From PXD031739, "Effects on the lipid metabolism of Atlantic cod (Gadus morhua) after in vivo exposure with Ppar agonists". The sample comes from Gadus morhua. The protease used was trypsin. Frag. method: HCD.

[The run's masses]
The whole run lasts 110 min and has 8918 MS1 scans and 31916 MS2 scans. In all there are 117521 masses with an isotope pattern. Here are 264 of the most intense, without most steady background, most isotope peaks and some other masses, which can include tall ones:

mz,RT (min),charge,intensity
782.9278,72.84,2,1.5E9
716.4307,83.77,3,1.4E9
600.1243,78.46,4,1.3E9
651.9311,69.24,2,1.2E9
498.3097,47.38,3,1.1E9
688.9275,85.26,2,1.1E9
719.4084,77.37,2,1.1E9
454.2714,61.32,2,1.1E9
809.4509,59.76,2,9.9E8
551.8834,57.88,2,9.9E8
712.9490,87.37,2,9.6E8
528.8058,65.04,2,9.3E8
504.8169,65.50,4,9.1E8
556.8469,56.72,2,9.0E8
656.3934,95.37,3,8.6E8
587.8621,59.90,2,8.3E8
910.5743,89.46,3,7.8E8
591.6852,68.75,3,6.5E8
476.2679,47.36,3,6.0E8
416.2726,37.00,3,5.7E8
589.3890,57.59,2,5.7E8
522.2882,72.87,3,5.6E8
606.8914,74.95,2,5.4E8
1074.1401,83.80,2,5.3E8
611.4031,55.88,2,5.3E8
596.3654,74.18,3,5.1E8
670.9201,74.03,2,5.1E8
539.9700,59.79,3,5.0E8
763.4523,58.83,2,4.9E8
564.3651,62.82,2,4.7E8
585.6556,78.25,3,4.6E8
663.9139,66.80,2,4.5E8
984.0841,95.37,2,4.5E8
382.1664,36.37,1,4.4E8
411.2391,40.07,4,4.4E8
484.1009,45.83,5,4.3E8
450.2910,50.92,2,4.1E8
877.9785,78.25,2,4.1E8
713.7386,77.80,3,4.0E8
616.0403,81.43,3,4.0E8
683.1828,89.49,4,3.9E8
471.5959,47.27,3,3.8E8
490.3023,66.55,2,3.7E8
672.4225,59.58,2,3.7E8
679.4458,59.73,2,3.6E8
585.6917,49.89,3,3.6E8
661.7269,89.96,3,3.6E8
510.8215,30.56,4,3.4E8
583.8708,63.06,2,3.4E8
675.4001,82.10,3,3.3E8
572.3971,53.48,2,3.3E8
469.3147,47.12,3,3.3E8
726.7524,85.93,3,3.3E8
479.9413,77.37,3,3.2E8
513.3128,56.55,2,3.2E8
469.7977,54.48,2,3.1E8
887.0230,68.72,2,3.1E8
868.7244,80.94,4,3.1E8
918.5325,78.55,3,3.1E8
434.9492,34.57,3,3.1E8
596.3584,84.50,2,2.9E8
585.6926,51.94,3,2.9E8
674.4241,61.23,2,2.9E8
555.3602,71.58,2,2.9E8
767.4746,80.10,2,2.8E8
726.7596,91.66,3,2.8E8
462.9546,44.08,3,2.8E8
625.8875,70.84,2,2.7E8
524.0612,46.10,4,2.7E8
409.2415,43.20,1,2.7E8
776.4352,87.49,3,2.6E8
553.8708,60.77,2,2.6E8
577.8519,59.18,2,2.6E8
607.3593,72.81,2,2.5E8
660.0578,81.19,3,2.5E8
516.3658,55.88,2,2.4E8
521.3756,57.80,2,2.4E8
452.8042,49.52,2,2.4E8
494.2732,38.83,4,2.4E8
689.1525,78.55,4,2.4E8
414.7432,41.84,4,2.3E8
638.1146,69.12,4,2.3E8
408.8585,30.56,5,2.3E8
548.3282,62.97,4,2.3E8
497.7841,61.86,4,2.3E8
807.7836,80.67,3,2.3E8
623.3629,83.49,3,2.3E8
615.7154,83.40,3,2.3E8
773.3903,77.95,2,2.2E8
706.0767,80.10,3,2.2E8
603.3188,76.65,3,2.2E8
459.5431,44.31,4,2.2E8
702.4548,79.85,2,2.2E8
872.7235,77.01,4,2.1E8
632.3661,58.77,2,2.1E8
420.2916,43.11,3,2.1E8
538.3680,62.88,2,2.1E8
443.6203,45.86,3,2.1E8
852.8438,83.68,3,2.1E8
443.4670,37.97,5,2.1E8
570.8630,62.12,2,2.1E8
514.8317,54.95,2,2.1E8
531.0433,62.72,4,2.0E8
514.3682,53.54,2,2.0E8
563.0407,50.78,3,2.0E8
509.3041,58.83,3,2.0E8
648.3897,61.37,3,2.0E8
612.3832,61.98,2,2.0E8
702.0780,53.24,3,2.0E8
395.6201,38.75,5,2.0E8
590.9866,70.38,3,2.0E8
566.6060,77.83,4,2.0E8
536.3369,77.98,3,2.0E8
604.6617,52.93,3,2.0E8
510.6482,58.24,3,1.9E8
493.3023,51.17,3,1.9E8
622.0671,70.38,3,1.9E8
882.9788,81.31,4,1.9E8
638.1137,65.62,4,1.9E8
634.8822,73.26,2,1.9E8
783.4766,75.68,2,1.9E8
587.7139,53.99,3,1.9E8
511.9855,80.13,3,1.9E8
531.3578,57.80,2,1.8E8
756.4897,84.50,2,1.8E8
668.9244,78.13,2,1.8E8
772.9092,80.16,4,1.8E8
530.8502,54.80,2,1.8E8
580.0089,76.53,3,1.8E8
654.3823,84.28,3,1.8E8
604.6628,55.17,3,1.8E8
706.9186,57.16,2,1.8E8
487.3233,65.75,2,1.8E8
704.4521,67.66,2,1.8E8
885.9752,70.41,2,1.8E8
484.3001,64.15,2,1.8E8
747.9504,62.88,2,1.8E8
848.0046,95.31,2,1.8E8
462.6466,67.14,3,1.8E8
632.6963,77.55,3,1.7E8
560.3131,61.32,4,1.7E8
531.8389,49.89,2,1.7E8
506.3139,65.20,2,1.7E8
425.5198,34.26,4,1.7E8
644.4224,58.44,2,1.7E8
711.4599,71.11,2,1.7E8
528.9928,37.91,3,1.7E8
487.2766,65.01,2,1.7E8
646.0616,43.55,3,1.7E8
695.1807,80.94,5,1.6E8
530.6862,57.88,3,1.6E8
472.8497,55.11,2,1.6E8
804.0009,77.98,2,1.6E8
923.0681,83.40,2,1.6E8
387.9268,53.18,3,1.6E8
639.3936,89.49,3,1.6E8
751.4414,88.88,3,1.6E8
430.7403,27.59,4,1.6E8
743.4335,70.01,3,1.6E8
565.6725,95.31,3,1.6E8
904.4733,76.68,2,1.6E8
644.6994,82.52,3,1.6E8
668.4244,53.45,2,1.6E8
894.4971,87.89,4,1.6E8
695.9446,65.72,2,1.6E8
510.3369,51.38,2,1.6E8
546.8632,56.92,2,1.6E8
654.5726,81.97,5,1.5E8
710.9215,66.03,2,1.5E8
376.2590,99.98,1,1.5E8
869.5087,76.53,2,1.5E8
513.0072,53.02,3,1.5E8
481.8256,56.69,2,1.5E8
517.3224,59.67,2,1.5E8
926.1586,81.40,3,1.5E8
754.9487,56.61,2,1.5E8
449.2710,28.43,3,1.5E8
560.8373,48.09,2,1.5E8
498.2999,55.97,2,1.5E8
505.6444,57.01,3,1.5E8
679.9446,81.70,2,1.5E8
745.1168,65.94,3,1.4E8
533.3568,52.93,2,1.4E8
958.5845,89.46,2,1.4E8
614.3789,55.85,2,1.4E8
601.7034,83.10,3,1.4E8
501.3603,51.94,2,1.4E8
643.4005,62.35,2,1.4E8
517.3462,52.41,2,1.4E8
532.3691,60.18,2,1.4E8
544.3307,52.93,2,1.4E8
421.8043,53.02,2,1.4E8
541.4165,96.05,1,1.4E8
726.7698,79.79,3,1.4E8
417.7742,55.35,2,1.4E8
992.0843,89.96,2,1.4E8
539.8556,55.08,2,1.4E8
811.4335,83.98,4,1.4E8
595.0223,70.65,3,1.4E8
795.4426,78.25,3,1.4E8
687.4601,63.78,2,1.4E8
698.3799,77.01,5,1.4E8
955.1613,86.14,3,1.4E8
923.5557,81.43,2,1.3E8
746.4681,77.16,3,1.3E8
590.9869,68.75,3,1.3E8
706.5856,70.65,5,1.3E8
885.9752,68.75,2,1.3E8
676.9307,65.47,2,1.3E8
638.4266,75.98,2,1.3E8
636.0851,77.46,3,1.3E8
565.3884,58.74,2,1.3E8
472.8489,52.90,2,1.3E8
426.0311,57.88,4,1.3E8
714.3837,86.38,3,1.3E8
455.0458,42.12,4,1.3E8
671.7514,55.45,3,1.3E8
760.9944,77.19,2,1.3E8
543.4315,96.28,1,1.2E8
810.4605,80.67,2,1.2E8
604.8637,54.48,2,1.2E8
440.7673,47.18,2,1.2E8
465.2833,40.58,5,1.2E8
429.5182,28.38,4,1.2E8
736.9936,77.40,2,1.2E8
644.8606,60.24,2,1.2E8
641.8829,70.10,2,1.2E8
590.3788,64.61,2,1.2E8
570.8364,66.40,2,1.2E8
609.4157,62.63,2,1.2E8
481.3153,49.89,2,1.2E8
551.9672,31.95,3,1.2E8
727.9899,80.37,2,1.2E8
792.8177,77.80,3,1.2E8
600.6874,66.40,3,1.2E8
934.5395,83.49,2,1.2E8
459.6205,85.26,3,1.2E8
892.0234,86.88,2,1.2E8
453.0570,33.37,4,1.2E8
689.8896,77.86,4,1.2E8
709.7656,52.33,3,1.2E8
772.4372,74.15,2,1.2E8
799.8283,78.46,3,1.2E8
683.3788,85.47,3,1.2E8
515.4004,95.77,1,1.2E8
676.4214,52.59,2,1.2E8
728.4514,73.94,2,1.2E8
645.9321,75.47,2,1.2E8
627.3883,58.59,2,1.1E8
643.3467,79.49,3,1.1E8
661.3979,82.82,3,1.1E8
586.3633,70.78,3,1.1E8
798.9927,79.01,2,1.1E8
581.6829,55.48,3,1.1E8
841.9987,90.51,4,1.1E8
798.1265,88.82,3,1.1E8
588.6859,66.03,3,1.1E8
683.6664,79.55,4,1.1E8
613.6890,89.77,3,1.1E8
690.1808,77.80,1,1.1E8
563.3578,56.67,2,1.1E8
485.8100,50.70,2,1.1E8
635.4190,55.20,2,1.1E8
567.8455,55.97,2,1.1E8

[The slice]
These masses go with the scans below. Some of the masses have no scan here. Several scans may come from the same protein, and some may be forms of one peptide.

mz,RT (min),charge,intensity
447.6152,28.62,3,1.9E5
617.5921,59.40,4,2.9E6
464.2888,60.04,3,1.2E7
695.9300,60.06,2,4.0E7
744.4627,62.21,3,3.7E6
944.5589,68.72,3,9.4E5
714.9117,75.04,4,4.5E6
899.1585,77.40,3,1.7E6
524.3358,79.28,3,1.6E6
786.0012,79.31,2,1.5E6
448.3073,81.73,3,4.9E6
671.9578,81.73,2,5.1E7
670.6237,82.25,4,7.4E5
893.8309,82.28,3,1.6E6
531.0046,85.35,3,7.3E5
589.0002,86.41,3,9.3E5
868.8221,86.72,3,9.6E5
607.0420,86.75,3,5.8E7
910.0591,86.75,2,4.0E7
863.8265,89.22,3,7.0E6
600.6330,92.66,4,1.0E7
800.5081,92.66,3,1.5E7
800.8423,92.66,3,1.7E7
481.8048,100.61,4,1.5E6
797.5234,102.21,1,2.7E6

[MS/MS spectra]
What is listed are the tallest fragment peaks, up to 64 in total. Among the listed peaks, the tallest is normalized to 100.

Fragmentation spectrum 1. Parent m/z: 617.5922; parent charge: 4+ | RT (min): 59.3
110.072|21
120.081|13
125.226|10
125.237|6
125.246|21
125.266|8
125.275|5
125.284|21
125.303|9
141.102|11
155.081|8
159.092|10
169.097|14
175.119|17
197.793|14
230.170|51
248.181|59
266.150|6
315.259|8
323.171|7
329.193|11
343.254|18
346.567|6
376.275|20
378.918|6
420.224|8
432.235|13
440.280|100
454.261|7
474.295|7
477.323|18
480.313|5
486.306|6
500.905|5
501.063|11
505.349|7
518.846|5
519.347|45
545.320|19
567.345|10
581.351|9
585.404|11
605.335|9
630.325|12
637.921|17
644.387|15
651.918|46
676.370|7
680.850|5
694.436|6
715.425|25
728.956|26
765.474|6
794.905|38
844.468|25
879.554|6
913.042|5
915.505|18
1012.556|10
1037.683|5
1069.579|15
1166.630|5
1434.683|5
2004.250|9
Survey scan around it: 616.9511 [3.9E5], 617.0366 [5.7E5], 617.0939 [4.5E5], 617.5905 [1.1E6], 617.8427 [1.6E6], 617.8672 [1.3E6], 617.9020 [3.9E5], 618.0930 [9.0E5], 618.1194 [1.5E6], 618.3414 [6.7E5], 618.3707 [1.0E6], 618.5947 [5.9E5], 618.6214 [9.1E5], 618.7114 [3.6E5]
Fragment annotation: 175.119 -> y1 +R, 329.193 -> y3 +PG, 879.554 -> y8, 440.280 -> y8++, 474.295 -> b2 +[TMT6plex]-MI, 605.335 -> b3 +M, 676.370 -> b4 +A, 630.325 -> b9++, 680.850 -> b10++ +T, 794.905 -> b12++ +LD, 581.351 -> y5-NH3, 694.436 -> y6-NH3, 765.474 -> y7-NH3, 230.170 -> cleaved tag
Call: [TMT6plex]-MIMATNRPDTLDPALLRPGR, probable, 90%
From: 26S proteasome regulatory subunit 10B (psmc6, A0A8C5BG93)

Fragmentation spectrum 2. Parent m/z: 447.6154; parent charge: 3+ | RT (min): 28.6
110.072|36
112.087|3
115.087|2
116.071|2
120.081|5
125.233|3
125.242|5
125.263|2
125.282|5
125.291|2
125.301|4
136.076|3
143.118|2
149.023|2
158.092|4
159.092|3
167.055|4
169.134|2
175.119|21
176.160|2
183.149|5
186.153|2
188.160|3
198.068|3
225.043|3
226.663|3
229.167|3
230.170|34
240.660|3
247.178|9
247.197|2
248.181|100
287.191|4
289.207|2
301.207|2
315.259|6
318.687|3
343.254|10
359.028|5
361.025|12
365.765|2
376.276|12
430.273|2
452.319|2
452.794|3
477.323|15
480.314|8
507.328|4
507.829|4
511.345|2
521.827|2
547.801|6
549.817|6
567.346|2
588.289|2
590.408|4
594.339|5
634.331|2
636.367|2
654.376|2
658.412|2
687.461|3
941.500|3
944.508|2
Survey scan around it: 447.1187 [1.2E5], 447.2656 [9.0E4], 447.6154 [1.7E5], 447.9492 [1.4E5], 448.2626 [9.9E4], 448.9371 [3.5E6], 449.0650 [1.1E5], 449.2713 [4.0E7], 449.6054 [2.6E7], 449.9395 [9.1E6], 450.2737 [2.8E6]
Fragment annotation: 376.276 -> y1 +K[TMT6plex], 477.323 -> y2 +T, 590.408 -> y3 +I, 687.461 -> y4 +P, 343.254 -> b1 +[TMT6plex]-I, 480.314 -> b2 +H, 240.660 -> b2++, 567.346 -> b3 +S, 654.376 -> b4 +S, 287.191 -> y3-NH3++, 636.367 -> b4-H2O, 318.687 -> b4-H2O++, 315.259 -> a1, 452.319 -> a2, 110.072 -> immonium H, 230.170 -> cleaved tag
Call: [TMT6plex]-IHSSPITK[TMT6plex], probable, 95%
From: 26S proteasome regulatory subunit 10B (psmc6, A0A8C5BG93)

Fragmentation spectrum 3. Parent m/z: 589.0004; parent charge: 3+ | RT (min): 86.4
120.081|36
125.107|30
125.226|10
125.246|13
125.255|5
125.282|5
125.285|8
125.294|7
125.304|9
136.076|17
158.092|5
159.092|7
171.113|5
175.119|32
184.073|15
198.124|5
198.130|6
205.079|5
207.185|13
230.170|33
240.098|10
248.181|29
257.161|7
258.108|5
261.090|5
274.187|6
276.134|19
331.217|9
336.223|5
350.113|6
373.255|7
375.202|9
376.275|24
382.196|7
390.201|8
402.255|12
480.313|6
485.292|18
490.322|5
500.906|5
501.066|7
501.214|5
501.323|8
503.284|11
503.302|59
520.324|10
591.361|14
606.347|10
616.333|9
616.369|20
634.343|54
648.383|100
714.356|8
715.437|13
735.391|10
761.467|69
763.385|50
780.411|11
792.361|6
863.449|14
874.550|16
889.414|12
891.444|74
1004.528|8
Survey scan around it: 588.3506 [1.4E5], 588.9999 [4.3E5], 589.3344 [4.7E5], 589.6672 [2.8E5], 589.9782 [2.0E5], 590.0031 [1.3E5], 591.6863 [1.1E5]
Fragment annotation: 175.119 -> y1 +R, 274.187 -> y2 +V, 373.255 -> y3 +V, 520.324 -> y4 +F, 591.361 -> y5 +A, 648.383 -> y6 +G, 761.467 -> y7 +L, 874.550 -> y8 +I, 331.217 -> b1 +[TMT6plex]-T, 402.255 -> b2 +A, 503.302 -> b3 +T, 634.343 -> b4 +M, 763.385 -> b5 +E, 891.444 -> b6 +Q, 1004.528 -> b7 +I, 158.092 -> y1-NH3, 257.161 -> y2-NH3, 485.292 -> b3-H2O, 616.333 -> b4-H2O, 606.347 -> a4, 735.391 -> a5, 863.449 -> a6, 171.113 -> LG internal, 240.098 -> EQ-H2O internal, 258.108 -> EQ internal, 261.090 -> ME internal, 276.134 -> GAF internal, 375.202 -> GAFV internal, 120.081 -> immonium F, 230.170 -> cleaved tag
Call: [TMT6plex]-TATMEQILGAFVVR, confident, 99%
From: RRM domain-containing protein (A0A8C5BZ32)

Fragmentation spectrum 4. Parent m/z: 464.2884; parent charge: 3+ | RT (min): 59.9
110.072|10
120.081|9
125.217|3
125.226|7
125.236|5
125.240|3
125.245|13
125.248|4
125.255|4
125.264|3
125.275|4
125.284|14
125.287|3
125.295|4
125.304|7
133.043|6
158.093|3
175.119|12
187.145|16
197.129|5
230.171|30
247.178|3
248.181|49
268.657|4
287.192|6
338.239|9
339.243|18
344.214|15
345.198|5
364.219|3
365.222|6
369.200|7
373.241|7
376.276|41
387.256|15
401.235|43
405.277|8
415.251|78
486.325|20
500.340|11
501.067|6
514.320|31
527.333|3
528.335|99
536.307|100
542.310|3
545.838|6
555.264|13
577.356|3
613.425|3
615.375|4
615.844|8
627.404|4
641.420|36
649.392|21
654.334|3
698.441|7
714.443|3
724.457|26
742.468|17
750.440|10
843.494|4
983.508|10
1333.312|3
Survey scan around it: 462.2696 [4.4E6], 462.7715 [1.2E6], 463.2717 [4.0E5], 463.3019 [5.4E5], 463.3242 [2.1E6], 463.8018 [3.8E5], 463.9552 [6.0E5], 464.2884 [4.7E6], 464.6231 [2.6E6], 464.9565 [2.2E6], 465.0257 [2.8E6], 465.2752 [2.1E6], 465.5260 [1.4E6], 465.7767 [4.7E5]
Fragment annotation: 376.276 -> y1 +K[TMT6plex], 536.307 -> y2 +C[Carbamidomethyl], 268.657 -> y2++, 649.392 -> y3 +L, 750.440 -> y4 +T, 344.214 -> b1 +[TMT6plex]-N, 415.251 -> b2 +A, 528.335 -> b3 +L, 641.420 -> b4 +L, 742.468 -> b5 +T, 724.457 -> b5-H2O, 387.256 -> a2, 500.340 -> a3, 613.425 -> a4, 133.043 -> immonium C(cam), 230.171 -> cleaved tag
Call: [TMT6plex]-NALLTLC[Carbamidomethyl]K[TMT6plex], confident, 99%
From: Annexin (ANXA1, A0A8C4Z857)

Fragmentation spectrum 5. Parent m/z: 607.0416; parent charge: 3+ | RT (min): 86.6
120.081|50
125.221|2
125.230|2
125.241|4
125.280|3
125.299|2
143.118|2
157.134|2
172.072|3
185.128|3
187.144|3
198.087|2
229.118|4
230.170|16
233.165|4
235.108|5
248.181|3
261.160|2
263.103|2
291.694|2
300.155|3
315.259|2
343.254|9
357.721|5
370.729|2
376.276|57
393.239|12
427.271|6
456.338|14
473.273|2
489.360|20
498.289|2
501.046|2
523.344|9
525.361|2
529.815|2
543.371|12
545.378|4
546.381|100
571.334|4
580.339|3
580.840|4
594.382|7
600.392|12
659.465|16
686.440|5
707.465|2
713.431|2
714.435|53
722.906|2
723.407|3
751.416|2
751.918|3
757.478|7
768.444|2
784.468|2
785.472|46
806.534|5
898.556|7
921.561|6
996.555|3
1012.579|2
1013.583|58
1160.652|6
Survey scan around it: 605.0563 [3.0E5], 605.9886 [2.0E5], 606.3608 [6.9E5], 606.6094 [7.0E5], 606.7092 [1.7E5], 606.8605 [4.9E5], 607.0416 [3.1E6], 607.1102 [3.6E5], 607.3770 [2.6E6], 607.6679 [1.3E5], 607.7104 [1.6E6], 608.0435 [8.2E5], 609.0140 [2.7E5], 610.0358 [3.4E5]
Fragment annotation: 376.276 -> y1 +K[TMT6plex], 489.360 -> y2 +I, 546.381 -> y3 +G, 659.465 -> y4 +L, 806.534 -> y5 +F, 921.561 -> y6 +D, 343.254 -> b1 +[TMT6plex]-L, 456.338 -> b2 +L, 543.371 -> b3 +S, 600.392 -> b4 +G, 714.435 -> b5 +N, 785.472 -> b6 +A, 898.556 -> b7 +L, 1013.583 -> b8 +D, 1160.652 -> b9 +F, 525.361 -> b3-H2O, 768.444 -> b6-NH3, 996.555 -> b8-NH3, 315.259 -> a1, 686.440 -> a5, 757.478 -> a6, 157.134 -> AL-CO internal, 172.072 -> GN internal, 185.128 -> AL internal, 229.118 -> LD internal, 233.165 -> FL-CO internal, 235.108 -> DF-CO internal, 261.160 -> FL internal, 263.103 -> DF internal, 300.155 -> ALD internal, 120.081 -> immonium F, 230.170 -> cleaved tag
Call: [TMT6plex]-LLSGNALDFLGIK[TMT6plex], confident, 99%
From: 2-amino-3-carboxymuconate-6-semialdehyde decarboxylase (ACMSD, A0A8C5AH07)

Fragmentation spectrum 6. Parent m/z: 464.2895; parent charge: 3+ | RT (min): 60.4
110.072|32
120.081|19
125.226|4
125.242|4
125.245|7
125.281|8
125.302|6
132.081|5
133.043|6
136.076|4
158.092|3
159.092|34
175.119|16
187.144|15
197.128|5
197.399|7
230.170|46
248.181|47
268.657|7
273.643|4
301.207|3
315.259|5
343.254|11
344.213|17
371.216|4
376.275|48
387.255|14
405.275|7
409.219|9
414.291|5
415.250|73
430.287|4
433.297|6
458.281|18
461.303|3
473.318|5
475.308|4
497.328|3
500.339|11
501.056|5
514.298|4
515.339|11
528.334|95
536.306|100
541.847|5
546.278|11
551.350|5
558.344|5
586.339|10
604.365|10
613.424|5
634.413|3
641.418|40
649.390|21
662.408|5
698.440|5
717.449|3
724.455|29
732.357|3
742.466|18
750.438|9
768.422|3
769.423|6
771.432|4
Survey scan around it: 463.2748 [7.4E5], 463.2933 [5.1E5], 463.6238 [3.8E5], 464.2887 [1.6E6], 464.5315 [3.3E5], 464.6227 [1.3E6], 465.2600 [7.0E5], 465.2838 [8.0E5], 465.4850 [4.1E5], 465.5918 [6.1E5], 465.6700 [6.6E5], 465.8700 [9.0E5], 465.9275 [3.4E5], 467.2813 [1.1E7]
The same precursor as scan 4. Shared peaks include scan 4's b3, b4, b5, y1, y2, y2++, y3 and y4.
Fragment annotation: 376.275 -> y1 +K[TMT6plex], 536.306 -> y2 +C[Carbamidomethyl], 268.657 -> y2++, 649.390 -> y3 +L, 750.438 -> y4 +T, 344.213 -> b1 +[TMT6plex]-N, 415.250 -> b2 +A, 528.334 -> b3 +L, 641.418 -> b4 +L, 742.466 -> b5 +T, 724.455 -> b5-H2O, 387.255 -> a2, 500.339 -> a3, 613.424 -> a4, 458.281 -> precursor-H2O+++, 133.043 -> immonium C(cam), 230.170 -> cleaved tag
Call: [TMT6plex]-NALLTLC[Carbamidomethyl]K[TMT6plex], confident, 99%
From: Annexin (ANXA1, A0A8C4Z857)
Probable second peptide in the scan: [TMT6plex]-LATFWHYAR [z=3] - 175.119 -> y1, 409.219 -> y3, 414.291 -> b2, 515.339 -> b3, 546.278 -> y4, 662.408 -> b4, 732.357 -> y5

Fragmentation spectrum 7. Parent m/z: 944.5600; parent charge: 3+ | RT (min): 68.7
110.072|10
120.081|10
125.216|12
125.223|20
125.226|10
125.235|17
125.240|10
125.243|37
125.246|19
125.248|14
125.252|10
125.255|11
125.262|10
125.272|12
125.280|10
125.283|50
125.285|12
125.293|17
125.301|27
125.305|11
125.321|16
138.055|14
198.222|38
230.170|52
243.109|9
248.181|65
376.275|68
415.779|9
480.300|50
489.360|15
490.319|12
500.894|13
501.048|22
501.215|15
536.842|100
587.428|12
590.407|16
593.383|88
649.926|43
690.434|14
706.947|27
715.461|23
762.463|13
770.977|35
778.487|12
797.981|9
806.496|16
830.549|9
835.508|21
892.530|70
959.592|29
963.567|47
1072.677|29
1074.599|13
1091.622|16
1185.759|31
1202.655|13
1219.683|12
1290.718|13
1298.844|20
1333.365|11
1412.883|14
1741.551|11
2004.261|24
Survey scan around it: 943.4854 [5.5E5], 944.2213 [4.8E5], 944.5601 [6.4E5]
Fragment annotation: 376.275 -> y1 +K[TMT6plex], 489.360 -> y2 +L, 590.407 -> y3 +T, 778.487 -> y5 +ST, 835.508 -> y6 +G, 892.530 -> y7 +G, 963.567 -> y8 +A, 1091.622 -> y9 +Q, 1219.683 -> y10 +Q, 1290.718 -> y11 +A, 587.428 -> b1 +[TMT6plex]-K[TMT6plex], 830.549 -> b4 +TAA, 415.779 -> b4++, 959.592 -> b5 +E, 480.300 -> b5++, 1072.677 -> b6 +L, 536.842 -> b6++, 1185.759 -> b7 +L, 593.383 -> b7++, 1298.844 -> b8 +L, 649.926 -> b8++, 1412.883 -> b9 +N, 706.947 -> b9++, 770.977 -> b10++ +Q, 806.496 -> b11++ +A, 1074.599 -> y9-NH3, 1202.655 -> y10-NH3, 762.463 -> b10-NH3++, 797.981 -> b11-NH3++, 243.109 -> NQ internal, 230.170 -> cleaved tag
Call: [TMT6plex]-K[TMT6plex]TAAELLLNQAQQAGGSTTLK[TMT6plex] with an M+1 precursor, confident, 99%
From: Septin (SEPTIN6, A0A8C5CH15)

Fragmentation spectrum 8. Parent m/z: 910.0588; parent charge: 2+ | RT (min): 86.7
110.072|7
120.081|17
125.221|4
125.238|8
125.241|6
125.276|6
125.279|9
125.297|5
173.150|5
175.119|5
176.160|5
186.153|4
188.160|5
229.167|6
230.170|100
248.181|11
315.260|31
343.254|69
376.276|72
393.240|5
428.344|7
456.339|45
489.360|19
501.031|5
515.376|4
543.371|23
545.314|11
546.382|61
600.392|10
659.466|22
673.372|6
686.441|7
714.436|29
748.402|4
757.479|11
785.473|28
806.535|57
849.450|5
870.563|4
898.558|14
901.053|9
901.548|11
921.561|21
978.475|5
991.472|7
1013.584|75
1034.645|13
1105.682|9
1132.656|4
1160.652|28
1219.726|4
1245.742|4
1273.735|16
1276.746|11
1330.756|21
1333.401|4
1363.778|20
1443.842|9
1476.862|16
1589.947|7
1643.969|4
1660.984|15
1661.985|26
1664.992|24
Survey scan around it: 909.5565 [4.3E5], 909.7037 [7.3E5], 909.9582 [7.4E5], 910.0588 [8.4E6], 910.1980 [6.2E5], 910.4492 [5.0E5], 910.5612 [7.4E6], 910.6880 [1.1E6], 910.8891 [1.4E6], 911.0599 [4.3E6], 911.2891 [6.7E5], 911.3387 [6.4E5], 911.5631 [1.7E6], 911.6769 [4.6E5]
The same neutral mass as scan 5, in a different charge state and at about the same time. Shared peaks include that scan's b8, b9, y1, y2, y3, y4, y5 and y6.
Fragment annotation: 376.276 -> y1 +K[TMT6plex], 489.360 -> y2 +I, 546.382 -> y3 +G, 659.466 -> y4 +L, 806.535 -> y5 +F, 921.561 -> y6 +D, 1034.645 -> y7 +L, 1105.682 -> y8 +A, 1219.726 -> y9 +N, 1276.746 -> y10 +G, 1363.778 -> y11 +S, 1476.862 -> y12 +L, 343.254 -> b1 +[TMT6plex]-L, 456.339 -> b2 +L, 543.371 -> b3 +S, 600.392 -> b4 +G, 714.436 -> b5 +N, 785.473 -> b6 +A, 898.558 -> b7 +L, 1013.584 -> b8 +D, 1160.652 -> b9 +F, 1273.735 -> b10 +L, 1330.756 -> b11 +G, 1443.842 -> b12 +I, 315.260 -> a1, 428.344 -> a2, 515.376 -> a3, 686.441 -> a5, 757.479 -> a6, 870.563 -> a7, 1132.656 -> a9, 1245.742 -> a10, 901.053 -> precursor-H2O++, 901.548 -> precursor-NH3++, 120.081 -> immonium F, 230.170 -> cleaved tag
Call: [TMT6plex]-LLSGNALDFLGIK[TMT6plex], confident, 99%
From: 2-amino-3-carboxymuconate-6-semialdehyde decarboxylase (ACMSD, A0A8C5AH07)

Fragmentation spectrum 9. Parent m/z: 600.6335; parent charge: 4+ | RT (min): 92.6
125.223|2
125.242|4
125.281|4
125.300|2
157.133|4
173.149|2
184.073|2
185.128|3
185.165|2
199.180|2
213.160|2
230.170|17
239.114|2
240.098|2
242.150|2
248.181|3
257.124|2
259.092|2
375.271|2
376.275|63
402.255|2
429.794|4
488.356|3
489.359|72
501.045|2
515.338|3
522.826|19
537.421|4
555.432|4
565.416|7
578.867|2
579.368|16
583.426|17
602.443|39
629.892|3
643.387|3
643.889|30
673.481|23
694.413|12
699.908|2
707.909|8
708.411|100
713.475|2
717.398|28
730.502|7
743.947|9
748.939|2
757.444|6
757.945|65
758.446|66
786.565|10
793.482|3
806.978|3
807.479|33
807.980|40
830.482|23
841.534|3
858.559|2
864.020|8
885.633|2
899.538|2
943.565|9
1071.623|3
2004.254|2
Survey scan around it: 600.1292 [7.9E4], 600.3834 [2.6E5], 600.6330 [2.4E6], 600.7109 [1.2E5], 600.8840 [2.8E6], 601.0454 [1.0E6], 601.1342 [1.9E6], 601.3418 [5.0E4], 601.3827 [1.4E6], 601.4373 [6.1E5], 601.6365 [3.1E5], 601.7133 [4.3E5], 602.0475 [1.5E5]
Fragment annotation: 376.275 -> y1 +K[TMT6plex], 489.359 -> y2 +L, 602.443 -> y3 +L, 673.481 -> y4 +A, 786.565 -> y5 +L, 885.633 -> y6 +V, 429.794 -> b4++, 522.826 -> b6++ +GE, 579.368 -> b7++ +L, 643.889 -> b8++ +E, 708.411 -> b9++ +E, 757.945 -> b10++ +V, 807.479 -> b11++ +V, 864.020 -> b12++ +L, 899.538 -> b13++ +A, 748.939 -> b10-H2O++, 157.133 -> AL-CO internal, 185.128 -> AL internal, 185.165 -> VL-CO internal, 213.160 -> VL internal, 259.092 -> EE internal, 230.170 -> cleaved tag, 758.446 -> b10++ 13C, 807.980 -> b11++ 13C
Call: [TMT6plex]-SALK[TMT6plex]GELEEVVLALLK[TMT6plex], confident, 99%
From: Annexin (ANXA1, A0A8C4Z857)

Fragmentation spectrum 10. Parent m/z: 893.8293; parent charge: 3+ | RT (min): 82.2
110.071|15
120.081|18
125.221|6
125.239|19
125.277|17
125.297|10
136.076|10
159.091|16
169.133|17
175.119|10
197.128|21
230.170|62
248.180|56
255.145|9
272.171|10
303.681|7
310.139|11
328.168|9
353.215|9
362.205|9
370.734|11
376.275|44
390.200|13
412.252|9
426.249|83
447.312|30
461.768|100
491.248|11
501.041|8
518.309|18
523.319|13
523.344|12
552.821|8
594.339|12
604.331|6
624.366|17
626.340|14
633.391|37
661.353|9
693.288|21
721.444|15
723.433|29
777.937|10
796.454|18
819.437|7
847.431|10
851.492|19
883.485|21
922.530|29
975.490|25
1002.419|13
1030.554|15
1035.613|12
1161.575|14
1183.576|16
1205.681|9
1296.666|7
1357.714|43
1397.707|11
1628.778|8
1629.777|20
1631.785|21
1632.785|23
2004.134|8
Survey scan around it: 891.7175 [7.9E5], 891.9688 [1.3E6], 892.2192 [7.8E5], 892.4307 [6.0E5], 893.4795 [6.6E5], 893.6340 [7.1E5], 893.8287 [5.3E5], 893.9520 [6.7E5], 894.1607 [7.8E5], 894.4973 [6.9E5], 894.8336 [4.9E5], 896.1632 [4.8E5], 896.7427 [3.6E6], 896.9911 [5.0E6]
Fragment annotation: 376.275 -> y1 +K[TMT6plex], 447.312 -> y2 +A, 633.391 -> y3 +W, 796.454 -> y4 +Y, 883.485 -> y5 +S, 1030.554 -> y6 +F, 1357.714 -> y9 +PVM, 523.319 -> b3 +[TMT6plex]-HGV, 624.366 -> b4 +T, 723.433 -> b5 +V, 851.492 -> b6 +Q, 426.249 -> b6++, 922.530 -> b7 +A, 461.768 -> b7++, 1035.613 -> b8 +L, 518.309 -> b8++, 303.681 -> b4-H2O++, 353.215 -> b5-H2O++, 552.821 -> b9-H2O++, 1205.681 -> b10-H2O, 169.133 -> VP-CO internal, 197.128 -> VP internal, 328.168 -> PVM internal, 412.252 -> VQAL internal, 110.071 -> immonium H, 120.081 -> immonium F, 136.076 -> immonium Y, 159.091 -> immonium W, 230.170 -> cleaved tag
Call: [TMT6plex]-HGVTVQALSTVPVMFSYWAK[TMT6plex], confident, 99%
From: 2-amino-3-carboxymuconate-6-semialdehyde decarboxylase (ACMSD, A0A8C5AH07)

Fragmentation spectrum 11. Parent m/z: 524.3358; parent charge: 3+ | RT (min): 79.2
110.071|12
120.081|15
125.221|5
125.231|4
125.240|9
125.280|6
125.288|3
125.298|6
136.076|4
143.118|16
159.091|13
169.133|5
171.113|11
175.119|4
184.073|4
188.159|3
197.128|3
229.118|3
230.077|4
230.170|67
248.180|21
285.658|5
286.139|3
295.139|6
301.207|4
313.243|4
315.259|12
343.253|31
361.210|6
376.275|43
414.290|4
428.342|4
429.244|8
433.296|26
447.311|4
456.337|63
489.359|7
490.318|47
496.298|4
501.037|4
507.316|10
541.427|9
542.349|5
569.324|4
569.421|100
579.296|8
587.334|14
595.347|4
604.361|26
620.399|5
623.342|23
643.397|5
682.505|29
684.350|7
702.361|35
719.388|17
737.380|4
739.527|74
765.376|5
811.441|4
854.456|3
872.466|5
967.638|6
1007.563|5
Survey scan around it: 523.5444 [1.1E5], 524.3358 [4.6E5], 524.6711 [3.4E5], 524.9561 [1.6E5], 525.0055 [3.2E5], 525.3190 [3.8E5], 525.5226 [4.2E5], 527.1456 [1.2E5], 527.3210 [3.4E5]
Fragment annotation: 376.275 -> y1 +K[TMT6plex], 433.296 -> y2 +G, 490.318 -> y3 +G, 604.361 -> y4 +N, 719.388 -> y5 +D, 343.253 -> b1 +[TMT6plex]-I, 456.337 -> b2 +L, 569.421 -> b3 +L, 682.505 -> b4 +L, 739.527 -> b5 +G, 967.638 -> b7 +LD, 587.334 -> y4-NH3, 702.361 -> y5-NH3, 872.466 -> y7-NH3, 315.259 -> a1, 428.342 -> a2, 541.427 -> a3, 143.118 -> LG-CO internal, 171.113 -> LG internal, 229.118 -> LD internal, 230.077 -> DN internal, 286.139 -> GLD internal, 230.170 -> cleaved tag
Call: [TMT6plex]-ILLLGLDNGGK[TMT6plex], confident, 99%
From: ADP-ribosylation factor-like protein 3 (arl3, A0A8C5ASZ9)

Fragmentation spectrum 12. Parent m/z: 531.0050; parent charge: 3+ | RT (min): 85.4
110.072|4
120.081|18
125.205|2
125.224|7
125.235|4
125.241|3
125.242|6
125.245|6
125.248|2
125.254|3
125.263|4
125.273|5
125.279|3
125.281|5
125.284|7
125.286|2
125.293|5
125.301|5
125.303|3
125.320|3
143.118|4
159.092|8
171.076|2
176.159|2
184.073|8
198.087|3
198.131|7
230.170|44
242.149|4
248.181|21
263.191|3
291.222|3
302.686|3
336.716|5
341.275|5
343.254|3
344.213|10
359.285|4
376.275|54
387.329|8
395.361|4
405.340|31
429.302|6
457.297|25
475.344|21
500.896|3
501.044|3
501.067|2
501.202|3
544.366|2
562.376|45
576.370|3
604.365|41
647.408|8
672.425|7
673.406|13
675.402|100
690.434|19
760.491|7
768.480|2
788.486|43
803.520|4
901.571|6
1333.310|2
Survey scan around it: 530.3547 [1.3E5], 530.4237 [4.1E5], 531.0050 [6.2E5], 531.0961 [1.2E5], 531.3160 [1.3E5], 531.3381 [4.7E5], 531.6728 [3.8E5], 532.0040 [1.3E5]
Fragment annotation: 376.275 -> y1 +K[TMT6plex], 475.344 -> y2 +V, 562.376 -> y3 +S, 690.434 -> y4 +Q, 803.520 -> y5 +L, 344.213 -> b1 +[TMT6plex]-N, 457.297 -> b2 +I, 604.365 -> b3 +F, 675.402 -> b4 +A, 788.486 -> b5 +I, 901.571 -> b6 +L, 544.366 -> y3-H2O, 672.425 -> y4-H2O, 673.406 -> y4-NH3, 336.716 -> y4-H2O++, 429.302 -> a2, 576.370 -> a3, 647.408 -> a4, 760.491 -> a5, 242.149 -> LQ internal, 120.081 -> immonium F, 230.170 -> cleaved tag
Call: [TMT6plex]-NIFAILQSVK[TMT6plex], confident, 99%
From: Parafibromin (cdc73, A0A8C5A801)

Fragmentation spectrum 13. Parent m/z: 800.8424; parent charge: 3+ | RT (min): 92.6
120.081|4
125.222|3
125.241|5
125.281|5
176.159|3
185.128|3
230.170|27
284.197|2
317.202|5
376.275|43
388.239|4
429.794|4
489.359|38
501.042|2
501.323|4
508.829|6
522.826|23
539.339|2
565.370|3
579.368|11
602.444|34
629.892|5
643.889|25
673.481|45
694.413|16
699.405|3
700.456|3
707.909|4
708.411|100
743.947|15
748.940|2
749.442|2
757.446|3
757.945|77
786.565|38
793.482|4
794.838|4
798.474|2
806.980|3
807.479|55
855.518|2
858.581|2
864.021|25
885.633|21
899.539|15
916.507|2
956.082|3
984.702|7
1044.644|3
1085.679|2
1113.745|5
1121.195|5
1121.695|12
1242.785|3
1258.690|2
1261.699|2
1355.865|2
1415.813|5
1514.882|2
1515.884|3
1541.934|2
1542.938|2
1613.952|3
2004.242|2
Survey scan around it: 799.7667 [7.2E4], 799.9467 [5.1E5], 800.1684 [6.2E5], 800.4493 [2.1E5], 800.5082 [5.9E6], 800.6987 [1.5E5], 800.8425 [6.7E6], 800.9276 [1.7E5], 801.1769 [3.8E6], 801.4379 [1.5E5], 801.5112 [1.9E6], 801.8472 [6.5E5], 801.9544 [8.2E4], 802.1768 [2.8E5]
Fragment annotation: 376.275 -> y1 +K[TMT6plex], 489.359 -> y2 +L, 602.444 -> y3 +L, 673.481 -> y4 +A, 786.565 -> y5 +L, 885.633 -> y6 +V, 984.702 -> y7 +V, 1113.745 -> y8 +E, 1242.785 -> y9 +E, 1355.865 -> y10 +L, 1541.934 -> y12 +GE, 317.202 -> b1 +[TMT6plex]-S, 388.239 -> b2 +A, 501.323 -> b3 +L, 858.581 -> b4 +K[TMT6plex], 429.794 -> b4++, 1044.644 -> b6 +GE, 522.826 -> b6++, 579.368 -> b7++ +L, 643.889 -> b8++ +E, 1415.813 -> b9 +E, 708.411 -> b9++, 1514.882 -> b10 +V, 757.945 -> b10++, 1613.952 -> b11 +V, 807.479 -> b11++, 864.021 -> b12++ +L, 899.539 -> b13++ +A, 956.082 -> b14++ +L, 699.405 -> b9-H2O++, 748.940 -> b10-H2O++, 798.474 -> b11-H2O++, 794.838 -> precursor-NH3+++, 185.128 -> AL internal, 284.197 -> VLA internal, 230.170 -> cleaved tag, 749.442 -> b10-H2O++ 13C, 1515.884 -> b10 13C, 1542.938 -> y12 13C
Call: [TMT6plex]-SALK[TMT6plex]GELEEVVLALLK[TMT6plex] with an M+1 precursor, confident, 99%
From: Annexin (ANXA1, A0A8C4Z857)

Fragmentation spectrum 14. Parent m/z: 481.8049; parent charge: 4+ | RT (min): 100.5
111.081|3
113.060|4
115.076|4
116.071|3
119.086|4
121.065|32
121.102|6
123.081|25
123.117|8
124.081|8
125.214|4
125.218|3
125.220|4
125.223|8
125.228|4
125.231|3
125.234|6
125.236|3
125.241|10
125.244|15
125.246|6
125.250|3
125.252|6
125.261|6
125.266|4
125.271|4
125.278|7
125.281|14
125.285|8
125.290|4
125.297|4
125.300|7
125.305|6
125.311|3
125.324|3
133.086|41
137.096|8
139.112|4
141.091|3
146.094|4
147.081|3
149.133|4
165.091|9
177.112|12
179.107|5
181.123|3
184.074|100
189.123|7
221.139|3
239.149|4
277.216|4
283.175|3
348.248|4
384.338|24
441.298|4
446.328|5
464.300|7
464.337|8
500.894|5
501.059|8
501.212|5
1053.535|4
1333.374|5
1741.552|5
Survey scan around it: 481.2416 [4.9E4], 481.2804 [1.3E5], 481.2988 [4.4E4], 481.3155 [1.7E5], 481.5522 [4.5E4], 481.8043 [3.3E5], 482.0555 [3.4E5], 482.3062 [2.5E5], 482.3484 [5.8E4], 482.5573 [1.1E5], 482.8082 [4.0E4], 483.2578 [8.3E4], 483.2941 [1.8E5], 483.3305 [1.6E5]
Fragment annotation: -
Call: no peptide assigned

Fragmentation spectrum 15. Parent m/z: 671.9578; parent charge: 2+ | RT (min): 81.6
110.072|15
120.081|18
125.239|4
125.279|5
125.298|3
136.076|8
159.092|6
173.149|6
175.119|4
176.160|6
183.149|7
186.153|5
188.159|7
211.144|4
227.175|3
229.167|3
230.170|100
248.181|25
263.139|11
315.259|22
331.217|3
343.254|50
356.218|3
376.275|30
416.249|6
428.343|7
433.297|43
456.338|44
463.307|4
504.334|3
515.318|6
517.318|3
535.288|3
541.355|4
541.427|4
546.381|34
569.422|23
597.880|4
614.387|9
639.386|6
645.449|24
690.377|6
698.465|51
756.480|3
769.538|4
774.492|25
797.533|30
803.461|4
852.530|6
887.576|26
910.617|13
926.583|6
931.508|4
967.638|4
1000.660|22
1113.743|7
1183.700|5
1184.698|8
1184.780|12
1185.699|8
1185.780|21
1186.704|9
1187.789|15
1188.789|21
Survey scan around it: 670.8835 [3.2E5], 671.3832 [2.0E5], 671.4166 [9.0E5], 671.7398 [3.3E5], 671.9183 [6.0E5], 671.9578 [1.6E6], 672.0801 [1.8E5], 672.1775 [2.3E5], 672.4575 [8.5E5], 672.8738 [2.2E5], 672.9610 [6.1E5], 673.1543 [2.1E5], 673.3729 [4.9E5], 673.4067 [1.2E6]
Fragment annotation: 376.275 -> y1 +K[TMT6plex], 433.297 -> y2 +G, 546.381 -> y3 +I, 645.449 -> y4 +V, 774.492 -> y5 +E, 887.576 -> y6 +L, 1000.660 -> y7 +L, 343.254 -> b1 +[TMT6plex]-L, 456.338 -> b2 +L, 569.422 -> b3 +L, 698.465 -> b4 +E, 797.533 -> b5 +V, 910.617 -> b6 +I, 967.638 -> b7 +G, 756.480 -> y5-H2O, 315.259 -> a1, 428.343 -> a2, 541.427 -> a3, 769.538 -> a5, 227.175 -> LL internal, 356.218 -> LLE internal, 230.170 -> cleaved tag
Call: [TMT6plex]-LLLEVIGK[TMT6plex], confident, 99%
From: 2-amino-3-carboxymuconate-6-semialdehyde decarboxylase (ACMSD, A0A8C5AH07)

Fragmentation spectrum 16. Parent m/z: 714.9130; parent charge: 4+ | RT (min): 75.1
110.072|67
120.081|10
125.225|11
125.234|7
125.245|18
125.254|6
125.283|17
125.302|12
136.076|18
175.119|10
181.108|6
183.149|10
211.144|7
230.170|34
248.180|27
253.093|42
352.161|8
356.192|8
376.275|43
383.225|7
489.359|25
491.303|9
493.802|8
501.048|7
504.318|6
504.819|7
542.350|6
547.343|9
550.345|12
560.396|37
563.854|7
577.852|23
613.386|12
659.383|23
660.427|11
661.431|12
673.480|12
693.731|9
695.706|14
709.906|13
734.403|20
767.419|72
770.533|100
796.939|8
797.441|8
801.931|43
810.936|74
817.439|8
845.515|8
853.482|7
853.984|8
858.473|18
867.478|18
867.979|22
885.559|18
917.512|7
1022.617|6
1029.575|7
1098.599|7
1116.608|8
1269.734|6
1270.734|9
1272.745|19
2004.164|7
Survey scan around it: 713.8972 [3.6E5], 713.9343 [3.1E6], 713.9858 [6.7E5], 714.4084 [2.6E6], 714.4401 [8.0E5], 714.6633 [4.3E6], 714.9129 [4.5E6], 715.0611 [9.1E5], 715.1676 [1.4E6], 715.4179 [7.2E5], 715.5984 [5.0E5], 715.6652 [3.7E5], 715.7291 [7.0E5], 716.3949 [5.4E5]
Fragment annotation: 376.275 -> y1 +K[TMT6plex], 489.359 -> y2 +L, 560.396 -> y3 +A, 673.480 -> y4 +L, 770.533 -> y5 +P, 885.559 -> y6 +D, 1022.617 -> y7 +H, 504.318 -> b5++, 577.852 -> b6++ +F, 659.383 -> b7++ +Y, 709.906 -> b8++ +T, 767.419 -> b9++ +D, 810.936 -> b10++ +S, 867.478 -> b11++ +L, 695.706 -> b14+++ +VHD, 801.931 -> b10-H2O++, 858.473 -> b11-H2O++, 183.149 -> PL-CO internal, 211.144 -> PL internal, 253.093 -> HD internal, 352.161 -> VHD internal, 110.072 -> immonium H, 120.081 -> immonium F, 136.076 -> immonium Y, 230.170 -> cleaved tag, 504.819 -> b5++ 13C, 867.979 -> b11++ 13C
Call: [TMT6plex]-K[TMT6plex]YLGSFYTDSLVHDPLALK[TMT6plex] with an M+2 precursor, confident, 99%
From: 2-amino-3-carboxymuconate-6-semialdehyde decarboxylase (ACMSD, A0A8C5AH07)

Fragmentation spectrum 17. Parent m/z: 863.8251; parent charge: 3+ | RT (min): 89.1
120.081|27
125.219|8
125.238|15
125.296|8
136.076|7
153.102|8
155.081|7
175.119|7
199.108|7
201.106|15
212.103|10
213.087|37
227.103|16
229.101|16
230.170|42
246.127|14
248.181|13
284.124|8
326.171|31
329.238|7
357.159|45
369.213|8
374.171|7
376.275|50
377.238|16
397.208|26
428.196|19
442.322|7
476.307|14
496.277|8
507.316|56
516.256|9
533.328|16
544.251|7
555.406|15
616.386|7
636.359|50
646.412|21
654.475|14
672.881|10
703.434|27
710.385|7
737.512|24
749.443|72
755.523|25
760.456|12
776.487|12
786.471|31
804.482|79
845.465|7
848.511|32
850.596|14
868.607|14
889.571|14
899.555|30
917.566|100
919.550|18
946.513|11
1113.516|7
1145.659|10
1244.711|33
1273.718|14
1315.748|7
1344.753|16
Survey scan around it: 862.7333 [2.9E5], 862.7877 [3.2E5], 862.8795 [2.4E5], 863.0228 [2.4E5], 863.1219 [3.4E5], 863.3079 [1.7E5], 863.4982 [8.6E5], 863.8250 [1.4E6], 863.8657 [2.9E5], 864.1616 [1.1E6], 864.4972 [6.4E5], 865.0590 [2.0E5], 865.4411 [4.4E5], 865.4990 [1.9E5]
Fragment annotation: 376.275 -> y1 +K[TMT6plex], 507.316 -> y2 +M, 636.359 -> y3 +E, 749.443 -> y4 +L, 848.511 -> y5 +V, 919.550 -> y6 +A, 1244.711 -> y9 +PDL, 1315.748 -> y10 +A, 377.238 -> b1 +[TMT6plex]-F, 476.307 -> b2 +V, 533.328 -> b3 +G, 646.412 -> b4 +L, 703.434 -> b5 +G, 804.482 -> b6 +T, 917.566 -> b7 +L, 1145.659 -> b9 +PM, 1273.718 -> b10 +Q, 1344.753 -> b11 +A, 786.471 -> b6-H2O, 899.555 -> b7-H2O, 776.487 -> a6, 889.571 -> a7, 201.106 -> PM-CO internal, 213.087 -> PD internal, 229.101 -> PM internal, 284.124 -> APD internal, 326.171 -> PDL internal, 357.159 -> PMQ internal, 369.213 -> GTLP internal, 374.171 -> LEM internal, 397.208 -> APDL internal, 428.196 -> PMQA internal, 496.277 -> PDLAV internal, 120.081 -> immonium F, 230.170 -> cleaved tag
Call: [TMT6plex]-FVGLGTLPMQAPDLAVLEMK[TMT6plex] with an M+1 precursor, confident, 99%
From: 2-amino-3-carboxymuconate-6-semialdehyde decarboxylase (ACMSD, A0A8C5AH07)

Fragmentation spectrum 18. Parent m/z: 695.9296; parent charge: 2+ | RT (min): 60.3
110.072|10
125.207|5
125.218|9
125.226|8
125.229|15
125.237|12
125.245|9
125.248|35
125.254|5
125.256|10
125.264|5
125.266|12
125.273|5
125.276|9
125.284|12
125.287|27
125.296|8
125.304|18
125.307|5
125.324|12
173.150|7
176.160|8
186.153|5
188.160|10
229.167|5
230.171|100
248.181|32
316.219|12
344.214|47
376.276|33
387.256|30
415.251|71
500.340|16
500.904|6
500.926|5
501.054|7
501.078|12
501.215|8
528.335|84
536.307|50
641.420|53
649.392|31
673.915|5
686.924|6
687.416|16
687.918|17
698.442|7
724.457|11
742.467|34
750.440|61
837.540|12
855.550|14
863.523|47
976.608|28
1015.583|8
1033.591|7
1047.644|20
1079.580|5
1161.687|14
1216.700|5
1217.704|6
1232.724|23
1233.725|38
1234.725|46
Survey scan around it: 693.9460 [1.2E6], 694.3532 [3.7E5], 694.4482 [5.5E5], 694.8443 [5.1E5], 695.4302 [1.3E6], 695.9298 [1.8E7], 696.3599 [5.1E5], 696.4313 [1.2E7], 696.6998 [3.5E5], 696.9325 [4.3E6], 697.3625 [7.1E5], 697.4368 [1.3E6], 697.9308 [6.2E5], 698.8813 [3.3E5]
Same neutral mass as scan 4, at another charge and at about the same time. Shared peaks include that scan's b2, b3, b4, b5, y1, y2, y3 and y4.
Fragment annotation: 376.276 -> y1 +K[TMT6plex], 536.307 -> y2 +C[Carbamidomethyl], 649.392 -> y3 +L, 750.440 -> y4 +T, 863.523 -> y5 +L, 976.608 -> y6 +L, 1047.644 -> y7 +A, 344.214 -> b1 +[TMT6plex]-N, 415.251 -> b2 +A, 528.335 -> b3 +L, 641.420 -> b4 +L, 742.467 -> b5 +T, 855.550 -> b6 +L, 1015.583 -> b7 +C[Carbamidomethyl], 724.457 -> b5-H2O, 837.540 -> b6-H2O, 316.219 -> a1, 387.256 -> a2, 500.340 -> a3, 686.924 -> precursor-H2O++, 687.416 -> precursor-NH3++, 230.171 -> cleaved tag, 687.918 -> precursor-NH3++ 13C
Call: [TMT6plex]-NALLTLC[Carbamidomethyl]K[TMT6plex], confident, 99%
From: Annexin (ANXA1, A0A8C4Z857)

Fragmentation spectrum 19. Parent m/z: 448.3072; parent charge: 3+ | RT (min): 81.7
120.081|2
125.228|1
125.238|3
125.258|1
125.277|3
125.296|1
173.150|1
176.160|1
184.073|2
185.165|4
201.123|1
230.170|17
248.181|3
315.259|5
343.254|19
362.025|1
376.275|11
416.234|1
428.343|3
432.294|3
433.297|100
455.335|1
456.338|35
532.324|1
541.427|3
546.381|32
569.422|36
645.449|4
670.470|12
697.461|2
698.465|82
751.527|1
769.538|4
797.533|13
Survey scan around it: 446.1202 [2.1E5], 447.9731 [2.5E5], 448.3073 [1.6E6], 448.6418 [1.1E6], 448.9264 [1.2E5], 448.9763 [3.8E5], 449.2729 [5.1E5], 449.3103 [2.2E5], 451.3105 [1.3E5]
The same neutral mass as scan 15, at another charge and at about the same time. Shared peaks include scan 15's b2, b3, b4, b5, y1, y2, y3 and y4.
Fragment annotation: 376.275 -> y1 +K[TMT6plex], 433.297 -> y2 +G, 546.381 -> y3 +I, 645.449 -> y4 +V, 343.254 -> b1 +[TMT6plex]-L, 456.338 -> b2 +L, 569.422 -> b3 +L, 698.465 -> b4 +E, 797.533 -> b5 +V, 315.259 -> a1, 428.343 -> a2, 541.427 -> a3, 670.470 -> a4, 769.538 -> a5, 230.170 -> cleaved tag
Call: [TMT6plex]-LLLEVIGK[TMT6plex], confident, 99%
From: 2-amino-3-carboxymuconate-6-semialdehyde decarboxylase (ACMSD, A0A8C5AH07)

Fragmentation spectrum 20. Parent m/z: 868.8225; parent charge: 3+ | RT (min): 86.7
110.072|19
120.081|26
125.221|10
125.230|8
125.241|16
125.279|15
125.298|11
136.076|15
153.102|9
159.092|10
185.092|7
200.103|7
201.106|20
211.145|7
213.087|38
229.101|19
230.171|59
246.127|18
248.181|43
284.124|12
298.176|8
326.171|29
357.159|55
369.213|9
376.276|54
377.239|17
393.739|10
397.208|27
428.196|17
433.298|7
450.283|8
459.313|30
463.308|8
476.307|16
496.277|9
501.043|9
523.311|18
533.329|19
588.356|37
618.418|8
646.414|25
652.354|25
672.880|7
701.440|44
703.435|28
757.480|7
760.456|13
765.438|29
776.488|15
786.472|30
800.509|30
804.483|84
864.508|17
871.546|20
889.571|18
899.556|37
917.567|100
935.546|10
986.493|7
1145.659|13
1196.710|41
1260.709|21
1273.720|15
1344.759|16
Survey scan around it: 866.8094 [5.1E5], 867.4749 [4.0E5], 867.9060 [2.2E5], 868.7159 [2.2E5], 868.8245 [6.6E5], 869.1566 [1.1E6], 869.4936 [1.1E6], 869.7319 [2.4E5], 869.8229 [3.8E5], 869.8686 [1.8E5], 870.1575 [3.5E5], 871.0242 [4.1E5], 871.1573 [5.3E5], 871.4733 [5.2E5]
Fragment annotation: 376.276 -> y1 +K[TMT6plex], 523.311 -> y2 +M[Oxidation], 652.354 -> y3 +E, 765.438 -> y4 +L, 864.508 -> y5 +V, 935.546 -> y6 +A, 1260.709 -> y9 +PDL, 377.239 -> b1 +[TMT6plex]-F, 476.307 -> b2 +V, 533.329 -> b3 +G, 646.414 -> b4 +L, 703.435 -> b5 +G, 804.483 -> b6 +T, 917.567 -> b7 +L, 1145.659 -> b9 +PM, 1273.720 -> b10 +Q, 1344.759 -> b11 +A, 459.313 -> y2-CH4SO, 588.356 -> y3-CH4SO, 701.440 -> y4-CH4SO, 800.509 -> y5-CH4SO, 871.546 -> y6-CH4SO, 1196.710 -> y9-CH4SO, 786.472 -> b6-H2O, 899.556 -> b7-H2O, 618.418 -> a4, 776.488 -> a6, 889.571 -> a7, 185.092 -> PD-CO internal, 200.103 -> QA internal, 201.106 -> PM-CO internal, 211.145 -> LP internal, 213.087 -> PD internal, 229.101 -> PM internal, 284.124 -> APD internal, 326.171 -> PDL internal, 357.159 -> PMQ internal, 369.213 -> GTLP internal, 397.208 -> APDL internal, 428.196 -> PMQA internal, 496.277 -> PDLAV internal, 120.081 -> immonium F, 230.171 -> cleaved tag
Call: [TMT6plex]-FVGLGTLPMQAPDLAVLEM[Oxidation]K[TMT6plex], confident, 99%
From: 2-amino-3-carboxymuconate-6-semialdehyde decarboxylase (ACMSD, A0A8C5AH07)

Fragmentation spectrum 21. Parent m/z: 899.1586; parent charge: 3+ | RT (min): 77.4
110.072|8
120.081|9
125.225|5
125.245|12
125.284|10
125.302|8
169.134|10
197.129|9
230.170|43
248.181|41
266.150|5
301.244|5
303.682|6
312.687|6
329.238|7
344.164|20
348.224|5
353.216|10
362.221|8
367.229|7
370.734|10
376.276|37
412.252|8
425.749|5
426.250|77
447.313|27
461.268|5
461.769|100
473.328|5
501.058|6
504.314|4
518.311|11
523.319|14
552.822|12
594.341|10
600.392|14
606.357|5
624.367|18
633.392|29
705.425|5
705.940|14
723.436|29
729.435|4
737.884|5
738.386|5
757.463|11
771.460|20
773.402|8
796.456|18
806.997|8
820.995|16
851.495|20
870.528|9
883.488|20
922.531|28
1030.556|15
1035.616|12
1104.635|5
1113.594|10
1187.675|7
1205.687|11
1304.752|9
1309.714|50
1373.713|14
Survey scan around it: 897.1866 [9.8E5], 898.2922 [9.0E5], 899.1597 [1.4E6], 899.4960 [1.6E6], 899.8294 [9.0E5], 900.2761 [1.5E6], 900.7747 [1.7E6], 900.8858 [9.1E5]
Against scan 10, this peptide measures about 15.99 Da heavier. The peaks in common include scan 10's b8, b8++, y1, y2, y3, y4, y5 and y6. Moved by the same mass: scan 10's y9 to 1373.713.
Fragment annotation: 376.276 -> y1 +K[TMT6plex], 447.313 -> y2 +A, 633.392 -> y3 +W, 796.456 -> y4 +Y, 883.488 -> y5 +S, 1030.556 -> y6 +F, 1373.713 -> y9 +PVM[Oxidation], 367.229 -> b1 +[TMT6plex]-H, 523.319 -> b3 +GV, 624.367 -> b4 +T, 312.687 -> b4++, 723.436 -> b5 +V, 362.221 -> b5++, 851.495 -> b6 +Q, 426.250 -> b6++, 922.531 -> b7 +A, 461.769 -> b7++, 1035.616 -> b8 +L, 518.311 -> b8++, 1113.594 -> y7-CH4SO, 1309.714 -> y9-CH4SO, 606.357 -> b4-H2O, 303.682 -> b4-H2O++, 705.425 -> b5-H2O, 353.216 -> b5-H2O++, 1104.635 -> b9-H2O, 552.822 -> b9-H2O++, 1205.687 -> b10-H2O, 1304.752 -> b11-H2O, 169.134 -> VP-CO internal, 197.129 -> VP internal, 344.164 -> PVM[Oxidation] internal, 412.252 -> VQAL internal, 110.072 -> immonium H, 120.081 -> immonium F, 230.170 -> cleaved tag
Call: [TMT6plex]-HGVTVQALSTVPVM[Oxidation]FSYWAK[TMT6plex], confident, 98%
From: 2-amino-3-carboxymuconate-6-semialdehyde decarboxylase (ACMSD, A0A8C5AH07)

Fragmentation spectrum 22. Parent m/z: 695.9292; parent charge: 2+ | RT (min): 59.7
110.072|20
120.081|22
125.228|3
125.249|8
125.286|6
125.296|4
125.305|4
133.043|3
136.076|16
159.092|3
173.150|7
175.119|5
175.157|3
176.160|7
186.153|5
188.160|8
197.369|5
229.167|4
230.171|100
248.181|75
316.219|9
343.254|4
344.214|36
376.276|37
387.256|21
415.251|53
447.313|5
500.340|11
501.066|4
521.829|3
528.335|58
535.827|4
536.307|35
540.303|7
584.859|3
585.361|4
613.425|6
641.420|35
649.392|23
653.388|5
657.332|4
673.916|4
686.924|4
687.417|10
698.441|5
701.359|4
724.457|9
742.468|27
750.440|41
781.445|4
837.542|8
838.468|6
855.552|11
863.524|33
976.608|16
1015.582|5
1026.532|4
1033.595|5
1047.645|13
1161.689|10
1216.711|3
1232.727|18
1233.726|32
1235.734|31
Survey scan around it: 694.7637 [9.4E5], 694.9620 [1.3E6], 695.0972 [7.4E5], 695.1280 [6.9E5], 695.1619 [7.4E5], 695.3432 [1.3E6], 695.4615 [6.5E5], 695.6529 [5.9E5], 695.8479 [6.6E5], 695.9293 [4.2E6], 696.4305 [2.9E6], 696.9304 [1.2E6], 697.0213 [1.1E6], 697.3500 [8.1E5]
The same neutral mass as scan 4, at another charge and at about the same time. Recurring here: scan 4's b2, b3, b4, b5, y1, y2, y3 and y4.
Fragment annotation: 376.276 -> y1 +K[TMT6plex], 536.307 -> y2 +C[Carbamidomethyl], 649.392 -> y3 +L, 750.440 -> y4 +T, 863.524 -> y5 +L, 976.608 -> y6 +L, 1047.645 -> y7 +A, 344.214 -> b1 +[TMT6plex]-N, 415.251 -> b2 +A, 528.335 -> b3 +L, 641.420 -> b4 +L, 742.468 -> b5 +T, 855.552 -> b6 +L, 1015.582 -> b7 +C[Carbamidomethyl], 724.457 -> b5-H2O, 837.542 -> b6-H2O, 316.219 -> a1, 387.256 -> a2, 500.340 -> a3, 613.425 -> a4, 686.924 -> precursor-H2O++, 687.417 -> precursor-NH3++, 133.043 -> immonium C(cam), 230.171 -> cleaved tag
Call: [TMT6plex]-NALLTLC[Carbamidomethyl]K[TMT6plex], confident, 99%
From: Annexin (ANXA1, A0A8C4Z857)

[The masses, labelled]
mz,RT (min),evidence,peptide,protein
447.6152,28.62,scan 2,[TMT6plex]-IHSSPITK[TMT6plex],psmc6
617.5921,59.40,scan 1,[TMT6plex]-MIMATNRPDTLDPALLRPGR,psmc6
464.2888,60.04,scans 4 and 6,[TMT6plex]-NALLTLC[Carbamidomethyl]K[TMT6plex],ANXA1
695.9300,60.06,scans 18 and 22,[TMT6plex]-NALLTLC[Carbamidomethyl]K[TMT6plex],ANXA1
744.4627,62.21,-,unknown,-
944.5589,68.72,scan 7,[TMT6plex]-K[TMT6plex]TAAELLLNQAQQAGGSTTLK[TMT6plex] with an M+1 precursor,SEPTIN6
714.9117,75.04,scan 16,[TMT6plex]-K[TMT6plex]YLGSFYTDSLVHDPLALK[TMT6plex] with an M+2 precursor,ACMSD
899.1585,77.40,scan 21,[TMT6plex]-HGVTVQALSTVPVM[Oxidation]FSYWAK[TMT6plex],ACMSD
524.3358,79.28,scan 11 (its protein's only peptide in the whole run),[TMT6plex]-ILLLGLDNGGK[TMT6plex],arl3 (rests on one peptide)
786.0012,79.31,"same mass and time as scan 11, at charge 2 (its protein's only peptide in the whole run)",[TMT6plex]-ILLLGLDNGGK[TMT6plex],arl3 (rests on one peptide)
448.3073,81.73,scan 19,[TMT6plex]-LLLEVIGK[TMT6plex],ACMSD
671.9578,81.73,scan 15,[TMT6plex]-LLLEVIGK[TMT6plex],ACMSD
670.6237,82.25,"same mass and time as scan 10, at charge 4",[TMT6plex]-HGVTVQALSTVPVMFSYWAK[TMT6plex],ACMSD
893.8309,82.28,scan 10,[TMT6plex]-HGVTVQALSTVPVMFSYWAK[TMT6plex],ACMSD
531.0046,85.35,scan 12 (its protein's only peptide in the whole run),[TMT6plex]-NIFAILQSVK[TMT6plex],cdc73 (rests on one peptide)
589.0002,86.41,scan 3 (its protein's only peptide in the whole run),[TMT6plex]-TATMEQILGAFVVR,RRM domain-containing protein (A0A8C5BZ32) (rests on one peptide)
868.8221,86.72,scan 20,[TMT6plex]-FVGLGTLPMQAPDLAVLEM[Oxidation]K[TMT6plex],ACMSD
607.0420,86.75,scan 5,[TMT6plex]-LLSGNALDFLGIK[TMT6plex],ACMSD
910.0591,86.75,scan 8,[TMT6plex]-LLSGNALDFLGIK[TMT6plex],ACMSD
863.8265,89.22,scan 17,[TMT6plex]-FVGLGTLPMQAPDLAVLEMK[TMT6plex] with an M+1 precursor,ACMSD
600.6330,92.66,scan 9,[TMT6plex]-SALK[TMT6plex]GELEEVVLALLK[TMT6plex],ANXA1
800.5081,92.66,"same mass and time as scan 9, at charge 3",[TMT6plex]-SALK[TMT6plex]GELEEVVLALLK[TMT6plex],ANXA1
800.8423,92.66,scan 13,[TMT6plex]-SALK[TMT6plex]GELEEVVLALLK[TMT6plex] with an M+1 precursor,ANXA1
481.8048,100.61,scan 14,unknown,-
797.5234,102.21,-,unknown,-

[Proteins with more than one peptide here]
- Scans 1 and 2: 2 peptides of 26S proteasome regulatory subunit 10B (psmc6, A0A8C5BG93). These scans cover residues 306-325 and 346-353 of its 420 residues.
- Scans 4, 6, 9, 13, 18 and 22: 2 peptides of Annexin (ANXA1, A0A8C4Z857). These scans cover residues 90-105 and 170-177 of its 337 residues.
- Scans 5, 8, 10, 15, 16, 17, 19, 20 and 21: 5 peptides of 2-amino-3-carboxymuconate-6-semialdehyde decarboxylase (ACMSD, A0A8C5AH07). These scans cover residues 66-85, 111-130, 257-283 and 319-331 of its 340 residues.